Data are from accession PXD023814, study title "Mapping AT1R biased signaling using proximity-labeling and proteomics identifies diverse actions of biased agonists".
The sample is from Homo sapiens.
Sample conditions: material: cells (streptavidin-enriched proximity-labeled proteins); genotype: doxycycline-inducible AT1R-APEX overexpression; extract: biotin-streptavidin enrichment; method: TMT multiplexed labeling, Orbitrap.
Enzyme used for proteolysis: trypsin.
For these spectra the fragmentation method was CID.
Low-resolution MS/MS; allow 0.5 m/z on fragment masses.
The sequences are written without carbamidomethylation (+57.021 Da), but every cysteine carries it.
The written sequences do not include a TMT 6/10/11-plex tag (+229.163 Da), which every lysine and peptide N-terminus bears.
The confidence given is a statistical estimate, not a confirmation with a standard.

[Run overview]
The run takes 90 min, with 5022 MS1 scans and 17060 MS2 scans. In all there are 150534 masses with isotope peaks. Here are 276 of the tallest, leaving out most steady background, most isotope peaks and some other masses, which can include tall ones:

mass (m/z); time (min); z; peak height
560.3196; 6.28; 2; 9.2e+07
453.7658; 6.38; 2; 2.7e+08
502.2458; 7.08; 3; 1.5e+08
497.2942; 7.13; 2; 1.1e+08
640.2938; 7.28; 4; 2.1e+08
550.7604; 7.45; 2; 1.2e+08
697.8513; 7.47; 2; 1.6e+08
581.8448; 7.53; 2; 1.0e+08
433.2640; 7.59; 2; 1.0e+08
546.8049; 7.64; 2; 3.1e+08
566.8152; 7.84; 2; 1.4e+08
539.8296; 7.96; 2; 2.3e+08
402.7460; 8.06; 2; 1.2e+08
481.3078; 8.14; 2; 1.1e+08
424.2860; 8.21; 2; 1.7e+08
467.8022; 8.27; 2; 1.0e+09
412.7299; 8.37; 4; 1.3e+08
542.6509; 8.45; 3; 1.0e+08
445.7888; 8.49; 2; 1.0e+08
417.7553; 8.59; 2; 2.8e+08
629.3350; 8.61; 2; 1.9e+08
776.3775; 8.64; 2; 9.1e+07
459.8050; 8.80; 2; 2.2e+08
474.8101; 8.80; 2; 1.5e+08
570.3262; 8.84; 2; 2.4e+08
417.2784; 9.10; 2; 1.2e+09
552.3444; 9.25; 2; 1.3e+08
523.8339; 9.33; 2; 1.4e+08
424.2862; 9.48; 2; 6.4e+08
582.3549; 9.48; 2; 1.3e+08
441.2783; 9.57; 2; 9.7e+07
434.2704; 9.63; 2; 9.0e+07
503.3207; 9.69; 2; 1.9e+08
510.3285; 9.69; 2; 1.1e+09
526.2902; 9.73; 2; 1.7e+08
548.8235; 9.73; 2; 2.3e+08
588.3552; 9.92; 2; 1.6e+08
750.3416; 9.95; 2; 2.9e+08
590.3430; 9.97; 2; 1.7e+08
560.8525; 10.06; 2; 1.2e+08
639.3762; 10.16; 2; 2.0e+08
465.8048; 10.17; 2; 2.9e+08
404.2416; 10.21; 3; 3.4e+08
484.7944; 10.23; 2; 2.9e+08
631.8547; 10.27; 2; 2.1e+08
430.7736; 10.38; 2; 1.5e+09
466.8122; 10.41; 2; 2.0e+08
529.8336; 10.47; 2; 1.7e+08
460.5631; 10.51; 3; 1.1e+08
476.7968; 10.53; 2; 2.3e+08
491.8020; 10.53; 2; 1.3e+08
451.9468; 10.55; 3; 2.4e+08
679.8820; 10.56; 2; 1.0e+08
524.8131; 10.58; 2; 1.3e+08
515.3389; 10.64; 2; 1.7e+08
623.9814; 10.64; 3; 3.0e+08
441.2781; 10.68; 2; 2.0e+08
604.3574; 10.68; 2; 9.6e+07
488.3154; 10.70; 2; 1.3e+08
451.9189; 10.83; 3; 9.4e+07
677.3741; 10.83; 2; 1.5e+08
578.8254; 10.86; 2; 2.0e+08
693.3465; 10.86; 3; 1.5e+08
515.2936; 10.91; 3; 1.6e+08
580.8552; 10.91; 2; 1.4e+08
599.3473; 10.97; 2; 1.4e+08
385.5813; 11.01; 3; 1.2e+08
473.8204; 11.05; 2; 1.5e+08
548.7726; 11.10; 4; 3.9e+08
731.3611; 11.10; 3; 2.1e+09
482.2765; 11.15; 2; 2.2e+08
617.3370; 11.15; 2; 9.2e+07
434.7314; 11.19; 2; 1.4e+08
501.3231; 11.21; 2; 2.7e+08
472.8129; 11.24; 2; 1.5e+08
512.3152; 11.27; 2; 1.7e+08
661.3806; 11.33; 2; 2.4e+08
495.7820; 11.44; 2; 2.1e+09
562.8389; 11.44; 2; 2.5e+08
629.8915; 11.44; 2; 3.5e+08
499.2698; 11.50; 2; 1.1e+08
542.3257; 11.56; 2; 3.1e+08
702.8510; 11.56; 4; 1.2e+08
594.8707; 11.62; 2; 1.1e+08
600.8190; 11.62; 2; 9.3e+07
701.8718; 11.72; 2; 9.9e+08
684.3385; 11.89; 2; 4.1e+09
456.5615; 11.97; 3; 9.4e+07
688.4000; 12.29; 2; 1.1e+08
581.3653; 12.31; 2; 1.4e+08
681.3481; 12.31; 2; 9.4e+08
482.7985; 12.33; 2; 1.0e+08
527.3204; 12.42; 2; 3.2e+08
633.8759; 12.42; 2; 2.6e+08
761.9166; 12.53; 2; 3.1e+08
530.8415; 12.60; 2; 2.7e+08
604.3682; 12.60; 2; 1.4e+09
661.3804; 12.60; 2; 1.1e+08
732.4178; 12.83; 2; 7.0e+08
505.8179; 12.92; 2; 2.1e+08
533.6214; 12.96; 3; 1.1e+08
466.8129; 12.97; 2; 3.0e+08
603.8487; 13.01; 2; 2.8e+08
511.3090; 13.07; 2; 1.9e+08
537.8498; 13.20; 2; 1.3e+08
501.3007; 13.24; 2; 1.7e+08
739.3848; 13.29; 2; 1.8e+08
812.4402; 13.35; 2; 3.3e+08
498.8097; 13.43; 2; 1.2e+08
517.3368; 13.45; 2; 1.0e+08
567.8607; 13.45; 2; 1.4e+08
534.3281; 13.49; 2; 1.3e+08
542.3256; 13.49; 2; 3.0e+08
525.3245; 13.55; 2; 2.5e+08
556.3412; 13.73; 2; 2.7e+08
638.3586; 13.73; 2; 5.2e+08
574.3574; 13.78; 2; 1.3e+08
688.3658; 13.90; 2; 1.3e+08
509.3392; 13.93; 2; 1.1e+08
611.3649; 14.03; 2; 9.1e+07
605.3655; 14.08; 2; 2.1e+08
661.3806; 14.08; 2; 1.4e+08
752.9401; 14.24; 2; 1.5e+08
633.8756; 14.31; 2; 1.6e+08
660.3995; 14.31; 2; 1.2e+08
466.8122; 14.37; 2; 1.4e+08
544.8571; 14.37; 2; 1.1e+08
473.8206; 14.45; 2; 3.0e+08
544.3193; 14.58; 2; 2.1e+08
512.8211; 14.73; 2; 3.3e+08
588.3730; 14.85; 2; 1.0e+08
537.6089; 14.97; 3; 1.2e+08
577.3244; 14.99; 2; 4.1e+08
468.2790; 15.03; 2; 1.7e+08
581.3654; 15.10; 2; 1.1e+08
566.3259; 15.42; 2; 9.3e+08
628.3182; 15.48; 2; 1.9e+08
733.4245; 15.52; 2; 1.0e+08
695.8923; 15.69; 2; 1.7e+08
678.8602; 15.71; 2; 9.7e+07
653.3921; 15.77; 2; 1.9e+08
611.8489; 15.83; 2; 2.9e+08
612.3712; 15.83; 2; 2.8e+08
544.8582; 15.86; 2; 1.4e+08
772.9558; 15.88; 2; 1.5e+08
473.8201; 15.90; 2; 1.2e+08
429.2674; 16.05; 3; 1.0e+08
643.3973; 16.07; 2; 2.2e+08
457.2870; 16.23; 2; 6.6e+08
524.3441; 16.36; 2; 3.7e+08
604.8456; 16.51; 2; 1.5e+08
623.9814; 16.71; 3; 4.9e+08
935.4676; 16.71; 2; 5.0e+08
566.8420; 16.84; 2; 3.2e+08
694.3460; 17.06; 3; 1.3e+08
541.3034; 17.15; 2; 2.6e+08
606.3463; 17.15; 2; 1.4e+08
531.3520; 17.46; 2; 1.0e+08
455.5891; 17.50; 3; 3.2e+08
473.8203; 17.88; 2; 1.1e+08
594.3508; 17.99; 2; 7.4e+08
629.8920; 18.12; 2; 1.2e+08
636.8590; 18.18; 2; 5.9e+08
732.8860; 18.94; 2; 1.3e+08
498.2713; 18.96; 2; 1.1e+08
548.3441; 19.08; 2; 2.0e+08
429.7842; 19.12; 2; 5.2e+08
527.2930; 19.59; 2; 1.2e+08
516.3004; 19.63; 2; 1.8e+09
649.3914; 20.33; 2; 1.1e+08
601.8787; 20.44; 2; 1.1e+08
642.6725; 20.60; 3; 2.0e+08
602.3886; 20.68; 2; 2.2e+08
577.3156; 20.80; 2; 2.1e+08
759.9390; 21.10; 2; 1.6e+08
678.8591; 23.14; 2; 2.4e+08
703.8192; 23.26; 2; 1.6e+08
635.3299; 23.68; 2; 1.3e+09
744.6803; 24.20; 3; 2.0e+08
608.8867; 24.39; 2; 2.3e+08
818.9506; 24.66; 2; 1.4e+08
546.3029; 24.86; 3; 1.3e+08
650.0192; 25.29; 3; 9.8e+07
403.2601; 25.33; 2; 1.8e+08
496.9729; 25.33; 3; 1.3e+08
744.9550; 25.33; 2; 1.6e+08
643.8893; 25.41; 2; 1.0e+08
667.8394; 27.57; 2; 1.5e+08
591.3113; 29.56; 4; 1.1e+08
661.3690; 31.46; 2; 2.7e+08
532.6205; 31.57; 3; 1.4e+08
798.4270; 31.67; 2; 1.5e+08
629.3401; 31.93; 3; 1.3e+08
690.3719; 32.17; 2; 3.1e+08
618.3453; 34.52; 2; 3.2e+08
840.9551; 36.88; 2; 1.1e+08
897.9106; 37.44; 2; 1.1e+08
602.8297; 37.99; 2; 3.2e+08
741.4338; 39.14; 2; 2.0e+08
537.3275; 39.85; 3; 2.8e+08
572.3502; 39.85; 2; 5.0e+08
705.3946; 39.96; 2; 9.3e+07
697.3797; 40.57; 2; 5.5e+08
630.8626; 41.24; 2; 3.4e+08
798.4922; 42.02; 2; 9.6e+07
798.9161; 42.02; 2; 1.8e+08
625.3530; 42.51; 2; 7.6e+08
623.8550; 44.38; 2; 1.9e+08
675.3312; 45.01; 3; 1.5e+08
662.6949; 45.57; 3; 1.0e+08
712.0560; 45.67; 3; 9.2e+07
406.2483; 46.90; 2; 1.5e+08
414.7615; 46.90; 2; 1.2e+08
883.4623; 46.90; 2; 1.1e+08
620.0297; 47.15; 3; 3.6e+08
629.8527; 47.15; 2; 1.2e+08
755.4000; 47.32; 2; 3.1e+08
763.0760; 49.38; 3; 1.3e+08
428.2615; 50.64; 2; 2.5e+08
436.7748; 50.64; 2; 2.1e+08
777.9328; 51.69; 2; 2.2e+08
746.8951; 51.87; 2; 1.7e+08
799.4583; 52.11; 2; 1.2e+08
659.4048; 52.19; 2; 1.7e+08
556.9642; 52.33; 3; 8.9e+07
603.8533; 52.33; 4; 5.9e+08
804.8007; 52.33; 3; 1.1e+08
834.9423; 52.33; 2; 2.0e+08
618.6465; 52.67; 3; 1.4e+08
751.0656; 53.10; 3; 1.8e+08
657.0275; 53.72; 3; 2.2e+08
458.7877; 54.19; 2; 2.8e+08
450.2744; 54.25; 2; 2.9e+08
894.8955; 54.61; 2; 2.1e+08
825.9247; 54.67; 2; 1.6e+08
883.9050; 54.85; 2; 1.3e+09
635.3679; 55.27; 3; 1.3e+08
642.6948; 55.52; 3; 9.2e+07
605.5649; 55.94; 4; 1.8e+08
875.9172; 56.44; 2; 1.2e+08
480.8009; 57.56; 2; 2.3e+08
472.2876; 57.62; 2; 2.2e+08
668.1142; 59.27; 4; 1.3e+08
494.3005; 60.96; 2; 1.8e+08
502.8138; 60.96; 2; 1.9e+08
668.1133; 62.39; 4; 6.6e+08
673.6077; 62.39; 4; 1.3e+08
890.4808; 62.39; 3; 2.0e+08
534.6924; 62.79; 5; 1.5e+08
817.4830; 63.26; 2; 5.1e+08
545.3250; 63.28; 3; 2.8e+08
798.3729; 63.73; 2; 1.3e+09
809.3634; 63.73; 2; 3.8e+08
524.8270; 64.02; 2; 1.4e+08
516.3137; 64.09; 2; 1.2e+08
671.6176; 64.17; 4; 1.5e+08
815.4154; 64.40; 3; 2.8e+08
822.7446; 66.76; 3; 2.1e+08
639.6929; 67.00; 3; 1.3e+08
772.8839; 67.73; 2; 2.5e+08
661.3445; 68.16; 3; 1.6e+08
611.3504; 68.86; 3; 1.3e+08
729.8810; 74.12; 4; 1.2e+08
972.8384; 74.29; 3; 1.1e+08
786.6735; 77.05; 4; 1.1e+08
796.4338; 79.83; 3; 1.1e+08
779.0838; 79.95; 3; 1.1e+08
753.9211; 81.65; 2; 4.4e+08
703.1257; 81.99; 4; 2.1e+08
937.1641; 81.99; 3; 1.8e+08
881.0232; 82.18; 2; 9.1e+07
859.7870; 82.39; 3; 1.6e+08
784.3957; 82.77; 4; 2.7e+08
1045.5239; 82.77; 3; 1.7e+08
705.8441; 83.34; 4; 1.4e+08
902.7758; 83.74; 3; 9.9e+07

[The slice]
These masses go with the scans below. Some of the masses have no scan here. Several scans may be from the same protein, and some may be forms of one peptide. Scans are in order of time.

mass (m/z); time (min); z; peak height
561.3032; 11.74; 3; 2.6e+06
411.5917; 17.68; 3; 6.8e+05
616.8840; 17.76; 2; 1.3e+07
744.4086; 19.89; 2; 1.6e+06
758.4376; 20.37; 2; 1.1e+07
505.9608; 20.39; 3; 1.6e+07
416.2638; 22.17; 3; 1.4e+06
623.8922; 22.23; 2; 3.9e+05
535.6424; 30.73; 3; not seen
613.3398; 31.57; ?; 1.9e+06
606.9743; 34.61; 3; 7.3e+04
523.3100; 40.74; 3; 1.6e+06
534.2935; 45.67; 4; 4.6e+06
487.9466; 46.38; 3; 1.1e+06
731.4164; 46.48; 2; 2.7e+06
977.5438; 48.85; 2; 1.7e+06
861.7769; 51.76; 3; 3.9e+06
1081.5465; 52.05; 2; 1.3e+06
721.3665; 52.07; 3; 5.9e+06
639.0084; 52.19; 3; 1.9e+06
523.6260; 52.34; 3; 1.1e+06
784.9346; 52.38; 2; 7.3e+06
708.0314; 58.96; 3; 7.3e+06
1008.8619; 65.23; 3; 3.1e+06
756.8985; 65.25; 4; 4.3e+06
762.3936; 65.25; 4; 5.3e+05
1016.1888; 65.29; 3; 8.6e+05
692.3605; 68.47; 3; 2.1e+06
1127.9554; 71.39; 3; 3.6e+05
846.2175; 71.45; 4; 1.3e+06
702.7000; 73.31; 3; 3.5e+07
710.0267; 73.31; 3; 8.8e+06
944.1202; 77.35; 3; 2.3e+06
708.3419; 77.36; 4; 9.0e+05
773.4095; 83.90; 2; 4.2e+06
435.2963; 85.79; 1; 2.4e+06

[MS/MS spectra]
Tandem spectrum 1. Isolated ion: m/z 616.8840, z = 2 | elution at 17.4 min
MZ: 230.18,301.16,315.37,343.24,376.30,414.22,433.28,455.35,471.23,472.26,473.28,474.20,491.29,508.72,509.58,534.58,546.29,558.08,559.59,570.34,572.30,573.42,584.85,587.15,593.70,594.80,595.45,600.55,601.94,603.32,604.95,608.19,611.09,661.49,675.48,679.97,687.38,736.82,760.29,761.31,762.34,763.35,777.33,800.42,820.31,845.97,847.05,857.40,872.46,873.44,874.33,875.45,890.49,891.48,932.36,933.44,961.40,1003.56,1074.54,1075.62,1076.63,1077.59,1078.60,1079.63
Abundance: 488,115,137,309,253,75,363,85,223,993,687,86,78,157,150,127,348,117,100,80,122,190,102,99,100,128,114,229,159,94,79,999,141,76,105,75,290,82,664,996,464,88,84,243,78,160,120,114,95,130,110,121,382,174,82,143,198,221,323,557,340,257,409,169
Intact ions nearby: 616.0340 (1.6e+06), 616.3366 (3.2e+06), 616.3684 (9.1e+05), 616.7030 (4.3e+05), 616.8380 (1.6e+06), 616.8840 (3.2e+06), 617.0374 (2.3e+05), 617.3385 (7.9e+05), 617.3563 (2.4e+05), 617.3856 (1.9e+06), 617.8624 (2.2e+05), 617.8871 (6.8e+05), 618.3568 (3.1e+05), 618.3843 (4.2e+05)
Interpreted peaks: 376.30 y1 | 433.28 y2 | 546.29 y3 | 675.48 y4 | 890.49 y6 | 343.24 b1 | 471.23 b2 | 687.38 b4 | 800.42 b5 | 857.40 b6 | 872.46 y6-18 | 873.44 y6-17 | 608.19 precursor-18^2+ | 891.48 y6 isotope
Sequences that fit:
1. LQSEIGK - 99%
From: Calcium/calmodulin-dependent protein kinase kinase 1 (CAMKK1, Q8N5S9)

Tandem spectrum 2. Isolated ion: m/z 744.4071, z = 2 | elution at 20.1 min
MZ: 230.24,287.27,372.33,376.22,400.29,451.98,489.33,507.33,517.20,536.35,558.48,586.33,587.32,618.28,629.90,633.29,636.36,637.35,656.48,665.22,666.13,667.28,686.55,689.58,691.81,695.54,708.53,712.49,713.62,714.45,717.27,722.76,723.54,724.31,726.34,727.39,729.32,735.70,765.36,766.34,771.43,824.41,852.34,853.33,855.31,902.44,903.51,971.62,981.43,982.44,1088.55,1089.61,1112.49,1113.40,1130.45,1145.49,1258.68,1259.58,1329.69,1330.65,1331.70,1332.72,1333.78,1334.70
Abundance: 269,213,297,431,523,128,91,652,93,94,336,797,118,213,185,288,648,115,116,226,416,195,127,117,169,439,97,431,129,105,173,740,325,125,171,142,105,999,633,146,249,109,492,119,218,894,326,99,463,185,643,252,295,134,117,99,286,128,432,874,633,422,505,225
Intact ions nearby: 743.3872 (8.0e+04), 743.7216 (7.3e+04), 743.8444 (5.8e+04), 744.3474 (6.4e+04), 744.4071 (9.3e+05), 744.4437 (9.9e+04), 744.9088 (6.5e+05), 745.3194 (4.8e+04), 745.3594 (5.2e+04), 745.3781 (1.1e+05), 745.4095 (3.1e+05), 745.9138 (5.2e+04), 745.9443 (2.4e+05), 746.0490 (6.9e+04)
Interpreted peaks: 376.22 y1 | 507.33 y2 | 636.36 y3 | 765.36 y4 | 902.44 y5 | 451.98 y5^2+ | 1088.55 y6 | 287.27 b1 | 400.29 b2 | 586.33 b3 | 852.34 b5 | 981.43 b6 | 1112.49 b7 | 489.33 y2-18 | 618.28 y3-18 | 372.33 a2 | 558.48 a3 | 824.41 a5 | 735.70 precursor-18^2+ | 587.32 b3 isotope | 637.35 y3 isotope | 766.34 y4 isotope | 853.33 b5 isotope | 903.51 y5 isotope | 982.44 b6 isotope | 1089.61 y6 isotope | 1113.40 b7 isotope
Sequences that fit:
1. GLWHEEMK - 99%
From: Ribonucleoside-diphosphate reductase large subunit (RRM1, P23921)

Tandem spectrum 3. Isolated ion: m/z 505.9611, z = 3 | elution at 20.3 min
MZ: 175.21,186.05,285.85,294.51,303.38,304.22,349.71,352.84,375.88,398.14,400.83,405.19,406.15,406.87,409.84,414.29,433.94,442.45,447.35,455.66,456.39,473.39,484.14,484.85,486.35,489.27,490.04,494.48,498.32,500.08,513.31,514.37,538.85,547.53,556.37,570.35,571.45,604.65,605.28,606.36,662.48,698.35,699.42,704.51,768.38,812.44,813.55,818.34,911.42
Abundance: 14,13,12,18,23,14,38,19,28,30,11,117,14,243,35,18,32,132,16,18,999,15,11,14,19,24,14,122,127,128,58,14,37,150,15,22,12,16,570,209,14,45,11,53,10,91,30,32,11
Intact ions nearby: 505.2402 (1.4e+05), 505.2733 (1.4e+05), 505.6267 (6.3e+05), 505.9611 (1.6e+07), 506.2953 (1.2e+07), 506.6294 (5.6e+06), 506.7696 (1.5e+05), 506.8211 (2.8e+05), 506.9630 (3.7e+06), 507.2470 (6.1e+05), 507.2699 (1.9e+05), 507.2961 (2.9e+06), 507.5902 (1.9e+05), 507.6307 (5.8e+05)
Interpreted peaks: 405.19 y3 | 605.28 y5 | 303.38 y5^2+ | 704.51 y6 | 818.34 y7 | 409.84 y7^2+ | 513.31 b3 | 570.35 b4 | 698.35 b5 | 349.71 b5^2+ | 812.44 b6 | 406.87 b6^2+ | 456.39 b7^2+ | 547.53 b9-18^2+ | 500.08 precursor-18^3+ | 406.15 y3 isotope | 514.37 b3 isotope | 606.36 y5 isotope | 699.42 b5 isotope | 813.55 b6 isotope
Sequences that fit:
1. IAVGQNVTVTER - 99%
From: Desmoglein-2 (DSG2, Q14126)

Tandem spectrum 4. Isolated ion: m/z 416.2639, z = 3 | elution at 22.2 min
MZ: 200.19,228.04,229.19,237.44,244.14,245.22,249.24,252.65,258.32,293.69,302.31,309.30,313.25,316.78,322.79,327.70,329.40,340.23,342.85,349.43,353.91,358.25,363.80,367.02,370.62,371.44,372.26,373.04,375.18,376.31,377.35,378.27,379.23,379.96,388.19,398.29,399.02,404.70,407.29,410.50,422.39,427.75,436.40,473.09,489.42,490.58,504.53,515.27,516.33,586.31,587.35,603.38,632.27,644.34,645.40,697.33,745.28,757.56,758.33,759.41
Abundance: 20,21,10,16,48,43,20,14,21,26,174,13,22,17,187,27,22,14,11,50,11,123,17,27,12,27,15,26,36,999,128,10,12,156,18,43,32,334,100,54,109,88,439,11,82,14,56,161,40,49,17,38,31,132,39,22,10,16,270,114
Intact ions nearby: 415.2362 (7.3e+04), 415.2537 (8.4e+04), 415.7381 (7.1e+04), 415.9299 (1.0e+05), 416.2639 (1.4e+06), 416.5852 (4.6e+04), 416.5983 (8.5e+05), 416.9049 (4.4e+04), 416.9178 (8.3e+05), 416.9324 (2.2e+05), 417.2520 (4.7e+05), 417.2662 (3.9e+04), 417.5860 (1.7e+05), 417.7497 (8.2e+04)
Interpreted peaks: 376.31 y1 | 489.42 y2 | 603.38 y3 | 302.31 y3^2+ | 515.27 b3 | 644.34 b4 | 322.79 b4^2+ | 758.33 b5 | 379.96 b5^2+ | 436.40 b6^2+ | 586.31 y3-17 | 407.29 y5-18^2+ | 398.29 b2-18 | 358.25 y1-18 or y4-17^2+ | 377.35 y1 isotope | 490.58 y2 isotope | 516.33 b3 isotope | 587.35 y3-17 isotope | 645.40 b4 isotope | 759.41 b5 isotope
Sequences that fit:
1. VSVENIK - 95%
From: Anamorsin (CIAPIN1, Q6FI81) (or a close relative)

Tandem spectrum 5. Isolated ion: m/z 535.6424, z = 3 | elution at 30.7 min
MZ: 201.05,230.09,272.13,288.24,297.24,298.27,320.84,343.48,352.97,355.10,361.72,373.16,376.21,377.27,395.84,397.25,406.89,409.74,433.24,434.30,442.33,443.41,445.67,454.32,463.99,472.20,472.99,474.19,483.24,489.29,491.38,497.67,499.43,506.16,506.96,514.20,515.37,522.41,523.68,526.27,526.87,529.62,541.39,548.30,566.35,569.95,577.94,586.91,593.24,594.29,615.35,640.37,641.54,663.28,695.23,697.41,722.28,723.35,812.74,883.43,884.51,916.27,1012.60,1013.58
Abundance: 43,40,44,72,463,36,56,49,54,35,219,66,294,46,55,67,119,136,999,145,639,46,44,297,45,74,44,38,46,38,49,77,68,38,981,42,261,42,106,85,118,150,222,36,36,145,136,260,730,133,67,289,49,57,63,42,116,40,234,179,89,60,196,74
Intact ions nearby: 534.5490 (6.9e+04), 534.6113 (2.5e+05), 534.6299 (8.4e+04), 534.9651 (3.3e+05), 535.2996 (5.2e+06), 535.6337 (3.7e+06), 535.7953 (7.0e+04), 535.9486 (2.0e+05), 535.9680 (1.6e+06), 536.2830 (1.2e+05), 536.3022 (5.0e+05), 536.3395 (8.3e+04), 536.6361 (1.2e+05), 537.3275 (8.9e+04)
Interpreted peaks: 376.21 y1 | 433.24 y2 | 593.24 y3 | 297.24 y3^2+ | 722.28 y4 | 361.72 y4^2+ | 397.25 y5^2+ | 483.24 y7^2+ | 541.39 b3 | 640.37 b4 | 697.41 b5 | 406.89 b6^2+ | 883.43 b7 | 1012.60 b8 | 506.96 b8^2+ | 586.91 b9^2+ | 615.35 b10^2+ | 523.68 y8-18^2+ | 577.94 b9-18^2+ | 442.33 b7^2+ or b2 | 529.62 precursor-18^3+ | 377.27 y1 isotope | 434.30 y2 isotope | 594.29 y3 isotope | 641.54 b4 isotope | 723.35 y4 isotope | 884.51 b7 isotope | 1013.58 b8 isotope
Sequences that fit:
1. IVVVGDAECGK - 99%
From: Rho-related GTP-binding protein RhoN (RND2, P52198)

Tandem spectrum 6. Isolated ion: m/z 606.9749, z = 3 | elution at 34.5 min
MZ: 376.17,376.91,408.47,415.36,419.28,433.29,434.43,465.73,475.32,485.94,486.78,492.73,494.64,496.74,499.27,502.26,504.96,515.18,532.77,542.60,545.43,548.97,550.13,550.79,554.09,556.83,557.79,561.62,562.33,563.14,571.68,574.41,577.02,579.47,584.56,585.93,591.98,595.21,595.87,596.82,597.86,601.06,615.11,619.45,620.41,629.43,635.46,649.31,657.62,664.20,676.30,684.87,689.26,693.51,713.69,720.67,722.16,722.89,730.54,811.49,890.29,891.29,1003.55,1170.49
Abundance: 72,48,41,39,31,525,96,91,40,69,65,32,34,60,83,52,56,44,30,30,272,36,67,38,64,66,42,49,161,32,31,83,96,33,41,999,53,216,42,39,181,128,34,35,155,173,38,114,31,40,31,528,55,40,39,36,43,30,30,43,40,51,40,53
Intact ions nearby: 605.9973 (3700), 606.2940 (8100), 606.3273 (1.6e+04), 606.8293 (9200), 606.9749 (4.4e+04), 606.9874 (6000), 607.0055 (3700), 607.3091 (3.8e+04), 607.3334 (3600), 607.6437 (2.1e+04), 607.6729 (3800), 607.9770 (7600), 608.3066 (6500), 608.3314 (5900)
Interpreted peaks: 376.17 y1 | 433.29 y2 | 562.33 y3 | 649.31 y4 | 504.96 y7^2+ | 664.20 b4 | 811.49 b5 | 1170.49 b8 | 585.93 b8^2+ | 629.43 b9^2+ | 545.43 y3-17 | 577.02 b8-18^2+ | 620.41 b9-18^2+ | 684.87 b10-18^2+ | 601.06 precursor-18^3+ | 434.43 y2 isotope | 563.14 y3 isotope
Sequences that fit:
1. TAFDFCQASEGK - 99%
From: Transmembrane 9 superfamily member 2 (TM9SF2, Q99805)

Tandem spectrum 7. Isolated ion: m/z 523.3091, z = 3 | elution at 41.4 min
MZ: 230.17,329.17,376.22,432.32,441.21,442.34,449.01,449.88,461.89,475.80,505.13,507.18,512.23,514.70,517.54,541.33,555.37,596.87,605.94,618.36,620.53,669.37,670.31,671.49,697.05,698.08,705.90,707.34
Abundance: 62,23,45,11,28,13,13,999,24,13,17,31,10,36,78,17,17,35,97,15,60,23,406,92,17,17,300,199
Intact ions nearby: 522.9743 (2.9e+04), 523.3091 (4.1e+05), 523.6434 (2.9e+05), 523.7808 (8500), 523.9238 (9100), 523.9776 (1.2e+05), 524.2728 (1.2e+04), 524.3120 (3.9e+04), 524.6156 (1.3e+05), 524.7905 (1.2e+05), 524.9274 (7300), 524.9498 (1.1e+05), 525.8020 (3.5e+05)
Interpreted peaks: -
Sequences that fit: not identified

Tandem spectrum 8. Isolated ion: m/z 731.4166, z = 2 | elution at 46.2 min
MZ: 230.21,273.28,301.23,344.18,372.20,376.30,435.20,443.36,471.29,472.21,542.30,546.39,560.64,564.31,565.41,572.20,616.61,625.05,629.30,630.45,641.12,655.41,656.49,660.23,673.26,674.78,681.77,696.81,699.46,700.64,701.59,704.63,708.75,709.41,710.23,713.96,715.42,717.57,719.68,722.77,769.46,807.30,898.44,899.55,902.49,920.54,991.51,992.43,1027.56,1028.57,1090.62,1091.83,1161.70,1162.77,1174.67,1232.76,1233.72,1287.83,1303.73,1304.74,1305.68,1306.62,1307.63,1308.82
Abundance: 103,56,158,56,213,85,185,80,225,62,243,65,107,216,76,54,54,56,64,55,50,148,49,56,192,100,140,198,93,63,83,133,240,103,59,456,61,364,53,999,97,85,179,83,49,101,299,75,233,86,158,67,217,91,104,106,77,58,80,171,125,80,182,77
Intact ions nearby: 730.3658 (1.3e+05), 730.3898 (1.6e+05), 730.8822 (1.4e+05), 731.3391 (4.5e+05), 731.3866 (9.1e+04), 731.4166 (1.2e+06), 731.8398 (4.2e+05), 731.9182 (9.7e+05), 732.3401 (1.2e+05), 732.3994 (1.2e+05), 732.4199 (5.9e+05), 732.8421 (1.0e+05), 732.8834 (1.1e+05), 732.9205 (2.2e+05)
Interpreted peaks: 435.20 y3 | 564.31 y4 | 807.30 y6 | 920.54 y7 | 991.51 y8 | 1090.62 y9 | 1161.70 y10 | 301.23 b1 | 372.20 b2 | 471.29 b3 | 542.30 b4 | 655.41 b5 | 769.46 b6 | 898.44 b7 | 1027.56 b8 | 1174.67 b9 | 1287.83 b10 | 902.49 y7-18 | 273.28 a1 | 344.18 a2 | 443.36 a3 | 722.77 precursor-18^2+ | 472.21 b3 isotope | 565.41 y4 isotope | 656.49 b5 isotope | 899.55 b7 isotope | 992.43 y8 isotope | 1028.57 b8 isotope | 1162.77 y10 isotope
Sequences that fit:
1. AAVALNEEFLR - 99%
From: Desmoglein-2 (DSG2, Q14126)

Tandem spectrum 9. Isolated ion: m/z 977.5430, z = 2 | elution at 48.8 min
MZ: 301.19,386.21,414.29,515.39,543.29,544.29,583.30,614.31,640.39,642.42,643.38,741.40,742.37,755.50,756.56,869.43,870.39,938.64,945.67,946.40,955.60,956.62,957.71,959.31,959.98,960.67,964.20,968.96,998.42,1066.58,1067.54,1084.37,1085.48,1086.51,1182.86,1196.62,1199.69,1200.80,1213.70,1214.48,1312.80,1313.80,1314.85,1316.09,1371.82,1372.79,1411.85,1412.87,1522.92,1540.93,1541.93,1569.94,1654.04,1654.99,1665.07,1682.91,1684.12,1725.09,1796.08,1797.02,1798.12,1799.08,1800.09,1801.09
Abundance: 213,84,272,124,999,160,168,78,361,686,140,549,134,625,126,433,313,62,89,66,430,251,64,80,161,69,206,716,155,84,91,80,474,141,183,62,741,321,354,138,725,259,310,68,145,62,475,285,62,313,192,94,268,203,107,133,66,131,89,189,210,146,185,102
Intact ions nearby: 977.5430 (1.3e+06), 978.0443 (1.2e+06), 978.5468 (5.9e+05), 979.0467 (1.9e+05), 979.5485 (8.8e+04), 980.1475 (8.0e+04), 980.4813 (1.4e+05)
Interpreted peaks: 583.30 y5 | 640.39 y6 | 741.40 y7 | 998.42 y9 | 1085.48 y10 | 1199.69 y11 | 1312.80 y12 | 1411.85 y13 | 1540.93 y14 | 1654.04 y15 | 301.19 b1 | 414.29 b2 | 543.29 b3 | 642.42 b4 | 755.50 b5 | 869.43 b6 | 1213.70 b9 | 1314.85 b10 | 1371.82 b11 | 1569.94 b13 | 1682.91 b14 | 1522.92 y14-18 | 938.64 b7-18 | 1066.58 b8-18 | 1196.62 b9-17 | 1665.07 b14-18 | 386.21 a2 | 515.39 a3 | 614.31 a4 | 1067.54 b8-17 or y10-18 | 968.96 precursor-18^2+ | 544.29 b3 isotope | 643.38 b4 isotope | 742.37 y7 isotope | 756.56 b5 isotope | 1086.51 y10 isotope | 1200.80 y11 isotope | 1313.80 y12 isotope | 1372.79 b11 isotope | 1412.87 y13 isotope | 1541.93 y14 isotope | 1654.99 y15 isotope
Sequences that fit:
1. ALEVLNSQETGPTLPR - 99%
From: Protein enabled homolog (ENAH, Q8N8S7)

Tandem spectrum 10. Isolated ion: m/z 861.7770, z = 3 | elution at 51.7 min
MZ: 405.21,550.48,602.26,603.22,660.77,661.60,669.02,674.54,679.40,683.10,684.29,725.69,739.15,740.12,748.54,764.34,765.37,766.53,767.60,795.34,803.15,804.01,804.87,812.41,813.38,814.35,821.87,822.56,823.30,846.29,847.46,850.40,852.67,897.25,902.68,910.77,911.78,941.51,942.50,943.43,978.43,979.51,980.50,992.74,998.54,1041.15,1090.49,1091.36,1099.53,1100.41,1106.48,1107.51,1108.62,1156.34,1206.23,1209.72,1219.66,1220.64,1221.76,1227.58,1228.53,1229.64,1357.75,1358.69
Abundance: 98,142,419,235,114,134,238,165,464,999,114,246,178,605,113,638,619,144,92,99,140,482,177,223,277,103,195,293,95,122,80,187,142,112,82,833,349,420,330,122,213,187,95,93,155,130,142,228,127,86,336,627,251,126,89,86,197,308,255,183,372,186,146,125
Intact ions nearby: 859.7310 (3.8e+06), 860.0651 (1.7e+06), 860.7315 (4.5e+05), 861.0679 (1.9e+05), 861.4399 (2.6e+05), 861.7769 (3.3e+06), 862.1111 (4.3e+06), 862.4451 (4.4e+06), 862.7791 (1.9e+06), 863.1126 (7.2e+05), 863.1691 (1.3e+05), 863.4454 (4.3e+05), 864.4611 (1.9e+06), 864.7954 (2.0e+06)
Interpreted peaks: 405.21 y3 | 764.34 y6 | 978.43 y8 | 1106.48 y9 | 1219.66 y10 | 821.87 y14^2+ | 661.60 y17^3+ | 602.26 b5 | 812.41 b7 | 941.51 b8 | 998.54 b9 | 1099.53 b10 | 1227.58 b11 | 683.10 b12^2+ | 910.77 b16^2+ | 1090.49 b19^2+ | 795.34 b7-17 | 1100.41 b10 isotope
Sequences that fit:
1. GGGSNPLEGTQHLQDVPYVMVR - 99%
From: Desmoglein-2 (DSG2, Q14126)

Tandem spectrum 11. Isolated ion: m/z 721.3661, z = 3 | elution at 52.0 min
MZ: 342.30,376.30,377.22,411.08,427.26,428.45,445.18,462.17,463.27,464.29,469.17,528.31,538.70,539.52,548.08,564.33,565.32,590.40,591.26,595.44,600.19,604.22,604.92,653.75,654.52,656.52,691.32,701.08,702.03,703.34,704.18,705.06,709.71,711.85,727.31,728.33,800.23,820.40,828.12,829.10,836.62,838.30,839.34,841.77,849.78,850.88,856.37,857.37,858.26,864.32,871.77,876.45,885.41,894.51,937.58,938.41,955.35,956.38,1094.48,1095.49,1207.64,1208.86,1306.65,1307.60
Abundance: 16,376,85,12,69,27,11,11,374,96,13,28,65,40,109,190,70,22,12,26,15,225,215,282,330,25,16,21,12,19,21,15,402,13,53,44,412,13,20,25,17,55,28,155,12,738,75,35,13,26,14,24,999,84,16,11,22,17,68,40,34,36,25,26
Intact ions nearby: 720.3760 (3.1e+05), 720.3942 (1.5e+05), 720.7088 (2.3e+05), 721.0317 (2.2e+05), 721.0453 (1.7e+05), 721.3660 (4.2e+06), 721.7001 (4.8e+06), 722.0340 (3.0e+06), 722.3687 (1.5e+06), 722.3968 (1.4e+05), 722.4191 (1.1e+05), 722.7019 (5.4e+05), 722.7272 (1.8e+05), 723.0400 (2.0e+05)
Interpreted peaks: 376.30 y1 | 463.27 y2 | 564.33 y3 | 727.31 y4 | 856.37 y5 | 864.32 b5 | 1094.48 b7 | 548.08 b7^2+ | 1207.64 b8 | 604.22 b8^2+ | 1306.65 b9 | 653.75 b9^2+ | 800.23 b11^2+ | 850.88 b12^2+ | 590.40 y8-18^2+ | 538.70 b7-18^2+ | 595.44 b8-18^2+ | 841.77 b12-18^2+ or b12-17^2+ | 377.22 y1 isotope | 464.29 y2 isotope | 565.32 y3 isotope | 857.37 y5 isotope | 1095.49 b7 isotope
Sequences that fit:
1. CSNLCTEIVEYTSK - 99%
From: Ribonucleoside-diphosphate reductase large subunit (RRM1, P23921)

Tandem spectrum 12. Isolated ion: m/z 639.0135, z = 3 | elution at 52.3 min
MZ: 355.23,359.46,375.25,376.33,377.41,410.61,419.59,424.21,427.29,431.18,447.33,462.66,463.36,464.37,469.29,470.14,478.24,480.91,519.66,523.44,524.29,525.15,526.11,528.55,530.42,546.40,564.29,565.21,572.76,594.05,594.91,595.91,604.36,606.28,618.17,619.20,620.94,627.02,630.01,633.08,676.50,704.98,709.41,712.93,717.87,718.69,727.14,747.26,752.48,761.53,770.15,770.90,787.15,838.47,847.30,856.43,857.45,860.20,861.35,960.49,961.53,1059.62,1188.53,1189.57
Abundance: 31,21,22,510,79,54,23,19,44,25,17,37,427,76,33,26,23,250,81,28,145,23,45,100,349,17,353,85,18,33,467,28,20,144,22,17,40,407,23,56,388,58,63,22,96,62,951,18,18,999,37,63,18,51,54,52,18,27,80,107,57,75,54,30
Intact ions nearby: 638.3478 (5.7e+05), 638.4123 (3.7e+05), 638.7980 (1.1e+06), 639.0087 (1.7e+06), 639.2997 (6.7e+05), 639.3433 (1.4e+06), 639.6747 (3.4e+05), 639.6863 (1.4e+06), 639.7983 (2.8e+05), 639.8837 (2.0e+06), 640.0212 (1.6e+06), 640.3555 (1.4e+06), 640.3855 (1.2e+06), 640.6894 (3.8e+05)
Compared with scan 11, this peptide measures about 247.06 Da lighter. The peaks in common include scan 11's y1, y2, y3 and y5. Moved by the same mass, divided by the ion's charge: that scan's b8 to 960.49 (b6 here), b8^2+ to 480.91 (b6^2+ here), b9 to 1059.62 (b7 here), b9^2+ to 530.42 (b7^2+ here), b11^2+ to 676.50 (b9^2+ here).
Interpreted peaks: 376.33 y1 | 463.36 y2 | 564.29 y3 | 856.43 y5 | 478.24 y6^2+ | 960.49 b6 | 480.91 b6^2+ | 1059.62 b7 | 530.42 b7^2+ | 1188.53 b8 | 594.91 b8^2+ | 676.50 b9^2+ | 727.14 b10^2+ | 709.41 y4-18 | 838.47 y5-18 | 717.87 b10-18^2+ | 761.53 b11-18^2+ | 377.41 y1 isotope | 464.37 y2 isotope | 565.21 y3 isotope | 857.45 y5 isotope | 961.53 b6 isotope | 1189.57 b8 isotope
Sequences that fit:
1. NLCTEIVEYTSK - 99%
From: Ribonucleoside-diphosphate reductase large subunit (RRM1, P23921)

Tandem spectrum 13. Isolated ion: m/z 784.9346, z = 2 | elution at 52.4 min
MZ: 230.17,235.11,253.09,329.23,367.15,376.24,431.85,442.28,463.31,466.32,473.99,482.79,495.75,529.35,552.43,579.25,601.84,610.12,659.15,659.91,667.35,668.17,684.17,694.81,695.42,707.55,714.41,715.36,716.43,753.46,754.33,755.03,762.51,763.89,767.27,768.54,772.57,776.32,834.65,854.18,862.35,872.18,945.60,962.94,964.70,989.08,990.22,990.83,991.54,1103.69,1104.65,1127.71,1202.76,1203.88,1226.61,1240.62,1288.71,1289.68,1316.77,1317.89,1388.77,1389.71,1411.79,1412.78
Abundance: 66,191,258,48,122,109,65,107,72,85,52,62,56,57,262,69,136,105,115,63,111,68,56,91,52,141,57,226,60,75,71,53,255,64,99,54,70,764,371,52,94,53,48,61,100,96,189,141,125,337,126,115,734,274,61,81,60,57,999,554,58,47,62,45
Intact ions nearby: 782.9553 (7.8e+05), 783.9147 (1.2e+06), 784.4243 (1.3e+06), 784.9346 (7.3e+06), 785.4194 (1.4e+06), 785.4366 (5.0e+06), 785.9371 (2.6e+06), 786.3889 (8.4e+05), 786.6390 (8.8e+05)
Interpreted peaks: 253.09 y2 | 367.15 y3 | 466.32 y4 | 579.25 y5 | 707.55 y6 | 1127.71 y10 | 1240.62 y11 | 329.23 b1 | 442.28 b2 | 529.35 b3 | 715.36 b5 | 862.35 b6 | 1103.69 b8 | 1202.76 b9 | 1316.77 b10 | 235.11 y2-18 | 1288.71 a10 | 776.32 precursor-18^2+ | 716.43 b5 isotope | 1104.65 b8 isotope | 1203.88 b9 isotope | 1317.89 b10 isotope
Sequences that fit:
1. VLSGEFQIVNPH - 99%
From: Ribonucleoside-diphosphate reductase large subunit (RRM1, P23921)

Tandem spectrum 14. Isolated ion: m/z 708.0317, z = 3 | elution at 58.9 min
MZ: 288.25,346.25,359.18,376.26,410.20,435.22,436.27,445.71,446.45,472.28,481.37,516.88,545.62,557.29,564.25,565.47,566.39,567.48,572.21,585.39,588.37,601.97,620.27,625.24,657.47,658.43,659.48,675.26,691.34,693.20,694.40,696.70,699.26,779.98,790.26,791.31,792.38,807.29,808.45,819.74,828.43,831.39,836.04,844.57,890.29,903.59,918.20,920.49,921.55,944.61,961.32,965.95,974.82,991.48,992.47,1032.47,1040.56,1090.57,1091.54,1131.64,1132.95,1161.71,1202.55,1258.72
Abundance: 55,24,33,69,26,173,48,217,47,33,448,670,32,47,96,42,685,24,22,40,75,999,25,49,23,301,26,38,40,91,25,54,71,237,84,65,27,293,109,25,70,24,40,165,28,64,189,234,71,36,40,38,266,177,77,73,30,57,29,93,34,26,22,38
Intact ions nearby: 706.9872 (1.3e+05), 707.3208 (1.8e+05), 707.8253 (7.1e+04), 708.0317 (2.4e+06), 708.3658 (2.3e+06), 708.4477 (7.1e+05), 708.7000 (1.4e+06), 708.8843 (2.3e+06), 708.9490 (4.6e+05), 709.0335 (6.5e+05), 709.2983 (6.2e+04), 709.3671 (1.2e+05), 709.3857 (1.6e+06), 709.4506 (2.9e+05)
Against scan 8, the neutral mass is about 660.25 Da heavier. The peaks in common include that scan's y3, y4, y6, y7, y8, y9 and y10. Moved by the same mass: scan 8's b2 to 1032.47 (b9 here), b3 to 1131.64 (b10 here), b4 to 1202.55 (b11 here).
Interpreted peaks: 288.25 y2 | 435.22 y3 | 564.25 y4 | 693.20 y5 | 807.29 y6 | 920.49 y7 | 991.48 y8 | 1090.57 y9 | 1161.71 y10 | 620.27 b4 | 691.34 b5 | 890.29 b7 | 445.71 b7^2+ | 481.37 b8^2+ | 1032.47 b9 | 516.88 b9^2+ | 1131.64 b10 | 566.39 b10^2+ | 1202.55 b11 | 601.97 b11^2+ | 658.43 b12^2+ | 779.98 b14^2+ | 844.57 b15^2+ | 918.20 b16^2+ | 974.82 b17^2+ | 790.26 y6-17 | 557.29 b10-18^2+ | 436.27 y3 isotope | 808.45 y6 isotope | 921.55 y7 isotope | 992.47 y8 isotope | 1091.54 y9 isotope
Sequences that fit:
1. DM(+15.99)AGAQAAAVALNEEFLR - 99%
From: Desmoglein-2 (DSG2, Q14126)

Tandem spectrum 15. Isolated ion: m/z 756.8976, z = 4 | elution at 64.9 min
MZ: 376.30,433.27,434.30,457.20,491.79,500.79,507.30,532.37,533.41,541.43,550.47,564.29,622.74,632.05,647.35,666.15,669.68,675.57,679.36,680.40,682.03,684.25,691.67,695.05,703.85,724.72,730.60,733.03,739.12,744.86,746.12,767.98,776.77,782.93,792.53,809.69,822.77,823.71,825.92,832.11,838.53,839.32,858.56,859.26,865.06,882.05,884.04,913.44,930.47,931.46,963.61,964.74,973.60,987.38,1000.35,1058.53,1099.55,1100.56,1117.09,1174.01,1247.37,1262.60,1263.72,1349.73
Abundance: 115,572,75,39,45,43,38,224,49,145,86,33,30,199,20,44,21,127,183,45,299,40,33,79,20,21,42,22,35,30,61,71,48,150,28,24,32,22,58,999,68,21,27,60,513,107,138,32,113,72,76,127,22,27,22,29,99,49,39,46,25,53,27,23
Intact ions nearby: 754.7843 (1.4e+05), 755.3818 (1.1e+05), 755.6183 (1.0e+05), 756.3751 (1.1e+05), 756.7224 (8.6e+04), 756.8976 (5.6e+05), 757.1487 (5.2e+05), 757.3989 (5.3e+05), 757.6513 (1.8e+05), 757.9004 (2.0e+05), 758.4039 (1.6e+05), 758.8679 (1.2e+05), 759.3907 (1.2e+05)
Interpreted peaks: 376.30 y1 | 433.27 y2 | 532.37 y3 | 679.36 y4 | 792.53 y5 | 682.03 y11^2+ | 746.12 y12^2+ | 838.53 y14^2+ | 882.05 y15^2+ | 963.61 y16^2+ | 507.30 b3 | 913.44 b7 | 1099.55 b9 | 550.47 b9^2+ | 1262.60 b10 | 632.05 b10^2+ | 1349.73 b11 | 675.57 b11^2+ | 703.85 b12^2+ | 767.98 b13^2+ | 832.11 b14^2+ | 973.60 b17^2+ | 1117.09 b20^2+ | 964.74 b17-18^2+ | 434.30 y2 isotope | 533.41 y3 isotope | 680.40 y4 isotope | 1100.56 b9 isotope | 1263.72 b10 isotope
Sequences that fit:
1. YGGPPPDSVYSGQQPSVGTEIFVGK - 99%
From: Heterogeneous nuclear ribonucleoprotein Q (SYNCRIP, O60506)

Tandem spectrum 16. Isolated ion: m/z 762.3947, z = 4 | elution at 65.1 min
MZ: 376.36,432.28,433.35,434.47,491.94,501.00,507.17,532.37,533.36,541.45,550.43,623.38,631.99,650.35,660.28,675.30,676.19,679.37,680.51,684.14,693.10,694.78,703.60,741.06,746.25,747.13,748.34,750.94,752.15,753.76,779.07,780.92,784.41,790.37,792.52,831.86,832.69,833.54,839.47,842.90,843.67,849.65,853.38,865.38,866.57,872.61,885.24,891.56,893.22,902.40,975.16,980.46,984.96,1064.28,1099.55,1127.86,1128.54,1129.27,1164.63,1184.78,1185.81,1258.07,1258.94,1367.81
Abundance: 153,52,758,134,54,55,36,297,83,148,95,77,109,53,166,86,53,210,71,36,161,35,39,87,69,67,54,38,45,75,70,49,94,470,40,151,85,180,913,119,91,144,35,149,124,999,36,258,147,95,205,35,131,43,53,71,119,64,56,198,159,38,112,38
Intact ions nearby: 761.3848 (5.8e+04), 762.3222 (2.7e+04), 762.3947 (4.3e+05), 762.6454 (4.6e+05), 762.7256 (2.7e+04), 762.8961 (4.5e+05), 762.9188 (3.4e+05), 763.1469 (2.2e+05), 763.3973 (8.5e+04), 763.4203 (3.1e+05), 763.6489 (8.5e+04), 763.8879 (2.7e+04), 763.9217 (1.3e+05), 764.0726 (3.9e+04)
Interpreted peaks: 376.36 y1 | 433.35 y2 | 532.37 y3 | 679.37 y4 | 792.52 y5 | 693.10 y11^2+ | 849.65 y14^2+ | 893.22 y15^2+ | 507.17 b3 | 1099.55 b9 | 550.43 b9^2+ | 631.99 b10^2+ | 831.86 b14^2+ | 1184.78 b21^2+ | 1258.07 b22^2+ | 1367.81 y11-17 | 1164.63 y20-18^2+ | 432.28 b2-18 | 434.47 y2 isotope | 533.36 y3 isotope | 680.51 y4 isotope
Sequences that fit:
1. YGGPPPDSVYSGQQPSVGTEIFVGK with a sodium ion in place of a proton (+21.982 Da) (unlocalised) - 40%
From: Heterogeneous nuclear ribonucleoprotein Q (SYNCRIP, O60506), if the peptide is right

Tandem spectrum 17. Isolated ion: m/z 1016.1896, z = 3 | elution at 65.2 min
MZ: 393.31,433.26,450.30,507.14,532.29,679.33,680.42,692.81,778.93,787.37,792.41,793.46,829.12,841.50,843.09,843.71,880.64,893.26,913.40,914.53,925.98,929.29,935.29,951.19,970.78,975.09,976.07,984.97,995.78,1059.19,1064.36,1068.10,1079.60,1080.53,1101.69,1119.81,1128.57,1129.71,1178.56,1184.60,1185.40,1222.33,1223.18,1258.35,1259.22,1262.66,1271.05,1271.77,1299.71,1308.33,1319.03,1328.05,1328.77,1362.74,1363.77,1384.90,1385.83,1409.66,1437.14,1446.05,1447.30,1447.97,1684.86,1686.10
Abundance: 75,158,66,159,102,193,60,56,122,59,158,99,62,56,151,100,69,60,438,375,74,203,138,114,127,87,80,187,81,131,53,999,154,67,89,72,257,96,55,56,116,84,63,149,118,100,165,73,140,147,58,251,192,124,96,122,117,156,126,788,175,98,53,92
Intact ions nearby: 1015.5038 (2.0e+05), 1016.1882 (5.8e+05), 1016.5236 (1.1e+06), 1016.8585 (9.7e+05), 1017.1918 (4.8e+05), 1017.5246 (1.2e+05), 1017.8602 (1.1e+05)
Compared with scan 15, this peptide measures about 21.99 Da heavier. Recurring here: that scan's b3, b7, b10, y2, y3, y4 and y5. Moved by the same mass, divided by the ion's charge: scan 15's y11^2+ to 692.81.
Interpreted peaks: 433.26 y2 | 532.29 y3 | 679.33 y4 | 792.41 y5 | 692.81 y11^2+ | 1222.33 y21^2+ | 1271.05 y22^2+ | 1328.05 y24^2+ | 393.31 b1 | 450.30 b2 | 507.14 b3 | 913.40 b7 | 1262.66 b10 | 880.64 b15^2+ | 1184.60 b21^2+ | 1258.35 b22^2+ | 680.42 y4 isotope | 793.46 y5 isotope
Sequences that fit:
1. YGGPPPDSVYSGQQPSVGTEIFVGK with a sodium ion in place of a proton (+21.982 Da); the site is not settled - 90%
From: Heterogeneous nuclear ribonucleoprotein Q (SYNCRIP, O60506)

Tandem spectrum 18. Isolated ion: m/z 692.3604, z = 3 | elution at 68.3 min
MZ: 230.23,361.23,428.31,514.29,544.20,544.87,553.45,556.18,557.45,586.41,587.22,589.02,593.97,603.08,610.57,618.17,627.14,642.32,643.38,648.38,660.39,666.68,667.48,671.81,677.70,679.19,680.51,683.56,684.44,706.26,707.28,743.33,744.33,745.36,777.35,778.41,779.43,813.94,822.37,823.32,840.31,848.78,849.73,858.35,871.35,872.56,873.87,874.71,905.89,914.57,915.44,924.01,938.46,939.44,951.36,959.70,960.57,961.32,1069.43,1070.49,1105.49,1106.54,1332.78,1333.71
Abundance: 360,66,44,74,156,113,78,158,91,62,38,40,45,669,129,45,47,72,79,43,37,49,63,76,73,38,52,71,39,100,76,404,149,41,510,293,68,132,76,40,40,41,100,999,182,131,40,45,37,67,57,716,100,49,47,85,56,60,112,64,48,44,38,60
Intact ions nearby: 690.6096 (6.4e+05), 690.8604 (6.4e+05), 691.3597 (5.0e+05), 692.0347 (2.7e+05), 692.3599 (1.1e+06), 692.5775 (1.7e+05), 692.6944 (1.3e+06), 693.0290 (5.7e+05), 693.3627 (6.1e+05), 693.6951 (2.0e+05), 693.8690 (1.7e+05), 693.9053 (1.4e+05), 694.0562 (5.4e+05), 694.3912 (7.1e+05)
Interpreted peaks: 230.23 y2 | 361.23 y3 | 743.33 y7 | 871.35 y8 | 777.35 b5 | 961.32 b7 | 1105.49 b9 | 553.45 b9^2+ | 603.08 b10^2+ | 822.37 b14^2+ | 858.35 b15^2+ | 544.20 b9-18^2+ | 706.26 b4 or b12-18^2+ | 813.94 b14-18^2+ or b14-17^2+ | 744.33 y7 isotope | 778.41 b5 isotope
Sequences that fit:
1. ESFLAPSSGVQPTLAMPN - 99%
From: Desmoglein-2 (DSG2, Q14126)

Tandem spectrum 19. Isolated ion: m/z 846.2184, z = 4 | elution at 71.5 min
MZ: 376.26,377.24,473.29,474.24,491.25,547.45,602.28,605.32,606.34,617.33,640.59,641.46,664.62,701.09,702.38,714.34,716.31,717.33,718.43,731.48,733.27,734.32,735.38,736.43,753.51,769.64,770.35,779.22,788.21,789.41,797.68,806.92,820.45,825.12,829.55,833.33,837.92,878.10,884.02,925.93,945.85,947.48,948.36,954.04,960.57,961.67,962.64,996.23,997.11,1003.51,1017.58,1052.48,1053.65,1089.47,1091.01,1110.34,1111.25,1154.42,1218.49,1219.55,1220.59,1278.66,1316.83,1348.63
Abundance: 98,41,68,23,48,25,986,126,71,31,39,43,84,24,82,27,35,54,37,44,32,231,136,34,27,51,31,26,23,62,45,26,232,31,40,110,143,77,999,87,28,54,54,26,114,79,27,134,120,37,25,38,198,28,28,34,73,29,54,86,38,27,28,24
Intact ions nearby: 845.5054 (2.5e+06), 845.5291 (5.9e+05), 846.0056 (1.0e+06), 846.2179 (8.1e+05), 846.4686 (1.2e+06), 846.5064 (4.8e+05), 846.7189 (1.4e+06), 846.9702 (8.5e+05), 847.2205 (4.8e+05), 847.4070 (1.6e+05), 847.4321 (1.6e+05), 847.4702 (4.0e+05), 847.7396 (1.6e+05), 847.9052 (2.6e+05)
Interpreted peaks: 376.26 y1 | 491.25 y2 | 605.32 y3 | 734.32 y4 | 833.33 y5 | 947.48 y6 | 1278.66 y9 | 884.02 y20^3+ | 602.28 b6^2+ | 820.45 b10^2+ | 960.57 b13^2+ | 996.23 b14^2+ | 716.31 y4-18 | 717.33 y4-17 | 714.34 b4-18 | 735.38 y4 isotope
Sequences that fit:
1. YPLEIKPPNQPLAAIDSENVENDK - 99%
From: Rab5 GDP/GTP exchange factor (RABGEF1, Q9UJ41)

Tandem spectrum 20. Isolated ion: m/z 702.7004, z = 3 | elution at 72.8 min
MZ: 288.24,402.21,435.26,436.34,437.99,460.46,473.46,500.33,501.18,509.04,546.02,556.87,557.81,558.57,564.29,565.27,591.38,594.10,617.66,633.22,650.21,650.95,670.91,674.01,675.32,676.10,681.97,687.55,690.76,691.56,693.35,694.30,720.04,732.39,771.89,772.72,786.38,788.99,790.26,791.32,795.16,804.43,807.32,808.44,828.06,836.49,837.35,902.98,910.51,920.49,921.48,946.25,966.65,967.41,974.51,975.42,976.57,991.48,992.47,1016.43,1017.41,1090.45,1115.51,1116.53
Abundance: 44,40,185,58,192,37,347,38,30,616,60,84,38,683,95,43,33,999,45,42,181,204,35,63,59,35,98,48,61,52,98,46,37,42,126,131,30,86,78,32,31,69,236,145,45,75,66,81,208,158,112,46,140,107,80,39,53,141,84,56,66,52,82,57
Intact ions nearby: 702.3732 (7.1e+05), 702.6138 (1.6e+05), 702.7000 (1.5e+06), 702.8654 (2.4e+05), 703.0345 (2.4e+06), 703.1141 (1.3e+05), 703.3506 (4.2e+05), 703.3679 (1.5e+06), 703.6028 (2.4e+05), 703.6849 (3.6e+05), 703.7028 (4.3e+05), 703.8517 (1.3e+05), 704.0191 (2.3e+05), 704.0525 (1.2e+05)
Compared with scan 14, this peptide measures about 15.99 Da lighter. The peaks in common include that scan's y2, y3, y4, y5, y6, y7 and y8. Shifted by that mass, divided by the ion's charge: that scan's b8^2+ to 473.46, b9 to 1016.43, b9^2+ to 509.04, b10 to 1115.51, b10^2+ to 558.57.
Interpreted peaks: 288.24 y2 | 435.26 y3 | 564.29 y4 | 693.35 y5 | 807.32 y6 | 920.49 y7 | 991.48 y8 | 546.02 y9^2+ | 473.46 b8^2+ | 1016.43 b9 | 509.04 b9^2+ | 1115.51 b10 | 558.57 b10^2+ | 594.10 b11^2+ | 650.21 b12^2+ | 836.49 b15^2+ | 966.65 b17^2+ | 974.51 y8-17 | 786.38 b6-17 | 436.34 y3 isotope | 565.27 y4 isotope | 694.30 y5 isotope | 808.44 y6 isotope | 921.48 y7 isotope | 975.42 y8-17 isotope | 992.47 y8 isotope | 1116.53 b10 isotope
Sequences that fit:
1. DMAGAQAAAVALNEEFLR - 99%
From: Desmoglein-2 (DSG2, Q14126)

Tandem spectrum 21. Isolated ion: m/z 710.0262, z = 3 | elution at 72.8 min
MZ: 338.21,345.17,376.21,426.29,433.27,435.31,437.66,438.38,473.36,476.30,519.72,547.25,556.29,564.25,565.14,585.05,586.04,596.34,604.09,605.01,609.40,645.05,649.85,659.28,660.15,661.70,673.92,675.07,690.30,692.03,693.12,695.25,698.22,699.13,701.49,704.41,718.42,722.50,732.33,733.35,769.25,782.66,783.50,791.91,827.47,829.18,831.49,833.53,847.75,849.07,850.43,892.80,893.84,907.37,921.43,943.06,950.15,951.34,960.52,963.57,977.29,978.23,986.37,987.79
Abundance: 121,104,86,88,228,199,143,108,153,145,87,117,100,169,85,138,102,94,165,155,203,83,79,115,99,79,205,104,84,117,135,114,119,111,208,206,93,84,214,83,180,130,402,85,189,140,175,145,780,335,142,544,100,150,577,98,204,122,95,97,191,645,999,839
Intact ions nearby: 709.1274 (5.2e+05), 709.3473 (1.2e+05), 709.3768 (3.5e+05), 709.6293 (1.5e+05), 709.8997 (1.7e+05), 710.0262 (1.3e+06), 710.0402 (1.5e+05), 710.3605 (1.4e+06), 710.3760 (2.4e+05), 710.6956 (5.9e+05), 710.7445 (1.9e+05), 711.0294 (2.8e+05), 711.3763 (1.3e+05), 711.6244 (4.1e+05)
Interpreted peaks: 435.31 y3 | 564.25 y4 | 829.18 y6 | 892.80 y17^2+ | 345.17 b1 | 476.30 b2 | 547.25 b3 | 847.75 b15^2+ | 921.43 b16^2+
Sequences that fit:
1. DMAGAQAAAVALNEEFLR + a sodium ion in place of a proton (+21.982 Da) (site open) - 40%
From: Desmoglein-2 (DSG2, Q14126), if the peptide is right

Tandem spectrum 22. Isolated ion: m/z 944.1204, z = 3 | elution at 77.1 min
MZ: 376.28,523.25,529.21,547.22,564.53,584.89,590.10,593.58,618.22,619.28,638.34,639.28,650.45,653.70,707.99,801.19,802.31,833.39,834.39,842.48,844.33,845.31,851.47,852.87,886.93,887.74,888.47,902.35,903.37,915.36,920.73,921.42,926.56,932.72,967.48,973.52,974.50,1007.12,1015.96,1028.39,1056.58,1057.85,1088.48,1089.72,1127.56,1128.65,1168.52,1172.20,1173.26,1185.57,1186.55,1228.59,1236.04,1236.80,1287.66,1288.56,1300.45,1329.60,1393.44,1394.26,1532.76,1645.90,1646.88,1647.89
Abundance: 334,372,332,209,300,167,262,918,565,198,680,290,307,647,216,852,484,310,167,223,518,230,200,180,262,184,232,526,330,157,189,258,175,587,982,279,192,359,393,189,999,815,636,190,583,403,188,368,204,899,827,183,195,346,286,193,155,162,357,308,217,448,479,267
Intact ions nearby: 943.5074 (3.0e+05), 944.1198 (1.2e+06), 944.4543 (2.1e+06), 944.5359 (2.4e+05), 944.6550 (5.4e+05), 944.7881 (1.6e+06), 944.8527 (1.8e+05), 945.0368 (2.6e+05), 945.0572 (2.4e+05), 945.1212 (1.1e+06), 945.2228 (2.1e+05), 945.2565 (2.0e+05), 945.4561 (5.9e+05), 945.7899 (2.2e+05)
Interpreted peaks: 376.28 y1 | 523.25 y2 | 638.34 y3 | 801.19 y4 | 902.35 y5 | 973.52 y6 | 1088.48 y7 | 1185.57 y8 | 650.45 y9^2+ | 852.87 y12^2+ | 547.22 b2 | 618.22 b3 | 844.33 b5 | 1056.58 b7 | 1127.56 b8 | 1287.66 b9 | 1015.96 b16^2+ | 1168.52 y8-17 | 619.28 b3 isotope | 639.28 y3 isotope | 802.31 y4 isotope | 845.31 b5 isotope | 903.37 y5 isotope | 974.50 y6 isotope | 1128.65 b8 isotope | 1186.55 y8 isotope | 1288.56 b9 isotope
Sequences that fit:
1. WMAPEVIACDENPDATYDFK - 99%
From: TRAF2 and NCK-interacting protein kinase (TNIK, Q9UKE5)

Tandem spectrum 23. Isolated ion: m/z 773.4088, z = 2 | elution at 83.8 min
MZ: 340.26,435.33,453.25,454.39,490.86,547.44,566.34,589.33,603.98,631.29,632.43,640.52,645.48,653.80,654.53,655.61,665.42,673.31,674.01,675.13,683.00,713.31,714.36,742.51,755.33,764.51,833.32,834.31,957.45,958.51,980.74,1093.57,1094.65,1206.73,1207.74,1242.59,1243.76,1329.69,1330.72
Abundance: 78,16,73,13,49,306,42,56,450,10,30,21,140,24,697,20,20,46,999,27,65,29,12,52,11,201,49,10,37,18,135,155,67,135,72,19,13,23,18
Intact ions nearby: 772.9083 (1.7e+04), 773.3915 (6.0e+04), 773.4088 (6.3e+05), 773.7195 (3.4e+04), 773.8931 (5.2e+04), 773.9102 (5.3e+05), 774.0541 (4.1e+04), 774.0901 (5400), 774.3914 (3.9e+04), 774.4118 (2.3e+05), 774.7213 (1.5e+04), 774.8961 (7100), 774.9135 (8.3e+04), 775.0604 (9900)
Interpreted peaks: 340.26 y3 | 453.25 y4 | 566.34 y5 | 713.31 y6 | 957.45 y8 | 589.33 b3 | 833.32 b5 | 980.74 b6 | 1093.57 b7 | 1206.73 b8 | 764.51 precursor-18^2+ | 454.39 y4 isotope | 714.36 y6 isotope | 834.31 b5 isotope | 958.51 y8 isotope | 1094.65 b7 isotope | 1207.74 b8 isotope
Sequences that fit:
1. EETPFFLLTGY - 99%
From: Desmoglein-2 (DSG2, Q14126)

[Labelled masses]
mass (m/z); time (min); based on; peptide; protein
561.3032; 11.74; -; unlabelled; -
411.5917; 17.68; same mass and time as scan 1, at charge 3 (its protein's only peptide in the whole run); LQSEIGK; CAMKK1 (rests on one peptide)
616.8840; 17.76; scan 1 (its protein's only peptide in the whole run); LQSEIGK; CAMKK1 (rests on one peptide)
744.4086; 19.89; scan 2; GLWHEEMK; RRM1
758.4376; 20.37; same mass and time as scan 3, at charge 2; IAVGQNVTVTER; DSG2
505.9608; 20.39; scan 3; IAVGQNVTVTER; DSG2
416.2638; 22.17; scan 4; VSVENIK; CIAPIN1 (or a close relative)
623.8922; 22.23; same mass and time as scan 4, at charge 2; VSVENIK; CIAPIN1 (or a close relative)
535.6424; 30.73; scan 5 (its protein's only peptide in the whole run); IVVVGDAECGK; RND2 (rests on one peptide)
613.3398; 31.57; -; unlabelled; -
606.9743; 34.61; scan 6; TAFDFCQASEGK; TM9SF2
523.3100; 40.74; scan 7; unlabelled; -
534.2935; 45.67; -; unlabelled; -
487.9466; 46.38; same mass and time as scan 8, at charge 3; AAVALNEEFLR; DSG2
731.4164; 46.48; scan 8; AAVALNEEFLR; DSG2
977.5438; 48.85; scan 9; ALEVLNSQETGPTLPR; ENAH
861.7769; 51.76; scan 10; GGGSNPLEGTQHLQDVPYVMVR; DSG2
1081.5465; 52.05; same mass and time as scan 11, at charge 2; CSNLCTEIVEYTSK; RRM1
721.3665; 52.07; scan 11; CSNLCTEIVEYTSK; RRM1
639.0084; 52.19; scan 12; NLCTEIVEYTSK; RRM1
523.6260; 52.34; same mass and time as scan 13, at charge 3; VLSGEFQIVNPH; RRM1
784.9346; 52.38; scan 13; VLSGEFQIVNPH; RRM1
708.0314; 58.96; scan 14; DM(+15.99)AGAQAAAVALNEEFLR; DSG2
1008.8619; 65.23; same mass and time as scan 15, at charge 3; YGGPPPDSVYSGQQPSVGTEIFVGK; SYNCRIP
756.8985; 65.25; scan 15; YGGPPPDSVYSGQQPSVGTEIFVGK; SYNCRIP
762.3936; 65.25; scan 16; YGGPPPDSVYSGQQPSVGTEIFVGK with a sodium ion in place of a proton (+21.982 Da); the site is not settled (only a guess); SYNCRIP, if the peptide is right
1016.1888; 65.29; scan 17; YGGPPPDSVYSGQQPSVGTEIFVGK with a sodium ion in place of a proton (+21.982 Da); the site is not settled; SYNCRIP
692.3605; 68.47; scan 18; ESFLAPSSGVQPTLAMPN; DSG2
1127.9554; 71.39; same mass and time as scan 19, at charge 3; YPLEIKPPNQPLAAIDSENVENDK; RABGEF1
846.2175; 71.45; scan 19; YPLEIKPPNQPLAAIDSENVENDK; RABGEF1
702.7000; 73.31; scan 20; DMAGAQAAAVALNEEFLR; DSG2
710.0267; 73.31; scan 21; DMAGAQAAAVALNEEFLR with a sodium ion in place of a proton (+21.982 Da); the site is not settled (only a guess); DSG2, if the peptide is right
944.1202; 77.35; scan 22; WMAPEVIACDENPDATYDFK; TNIK
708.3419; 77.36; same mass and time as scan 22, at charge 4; WMAPEVIACDENPDATYDFK; TNIK
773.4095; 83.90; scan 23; EETPFFLLTGY; DSG2
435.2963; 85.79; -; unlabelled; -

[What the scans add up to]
- Scans 2, 11, 12 and 13: 4 peptides of Ribonucleoside-diphosphate reductase large subunit (RRM1, P23921). These scans cover residues 425-438, 629-640 and 649-656 of its 792 residues.
- Scans 3, 8, 10, 14, 18, 20 and 23: 6 peptides of Desmoglein-2 (DSG2, Q14126). These scans cover residues 120-130, 756-773, 996-1017 and 1020-1049 of its 1118 residues. Scan 21 may belong here too.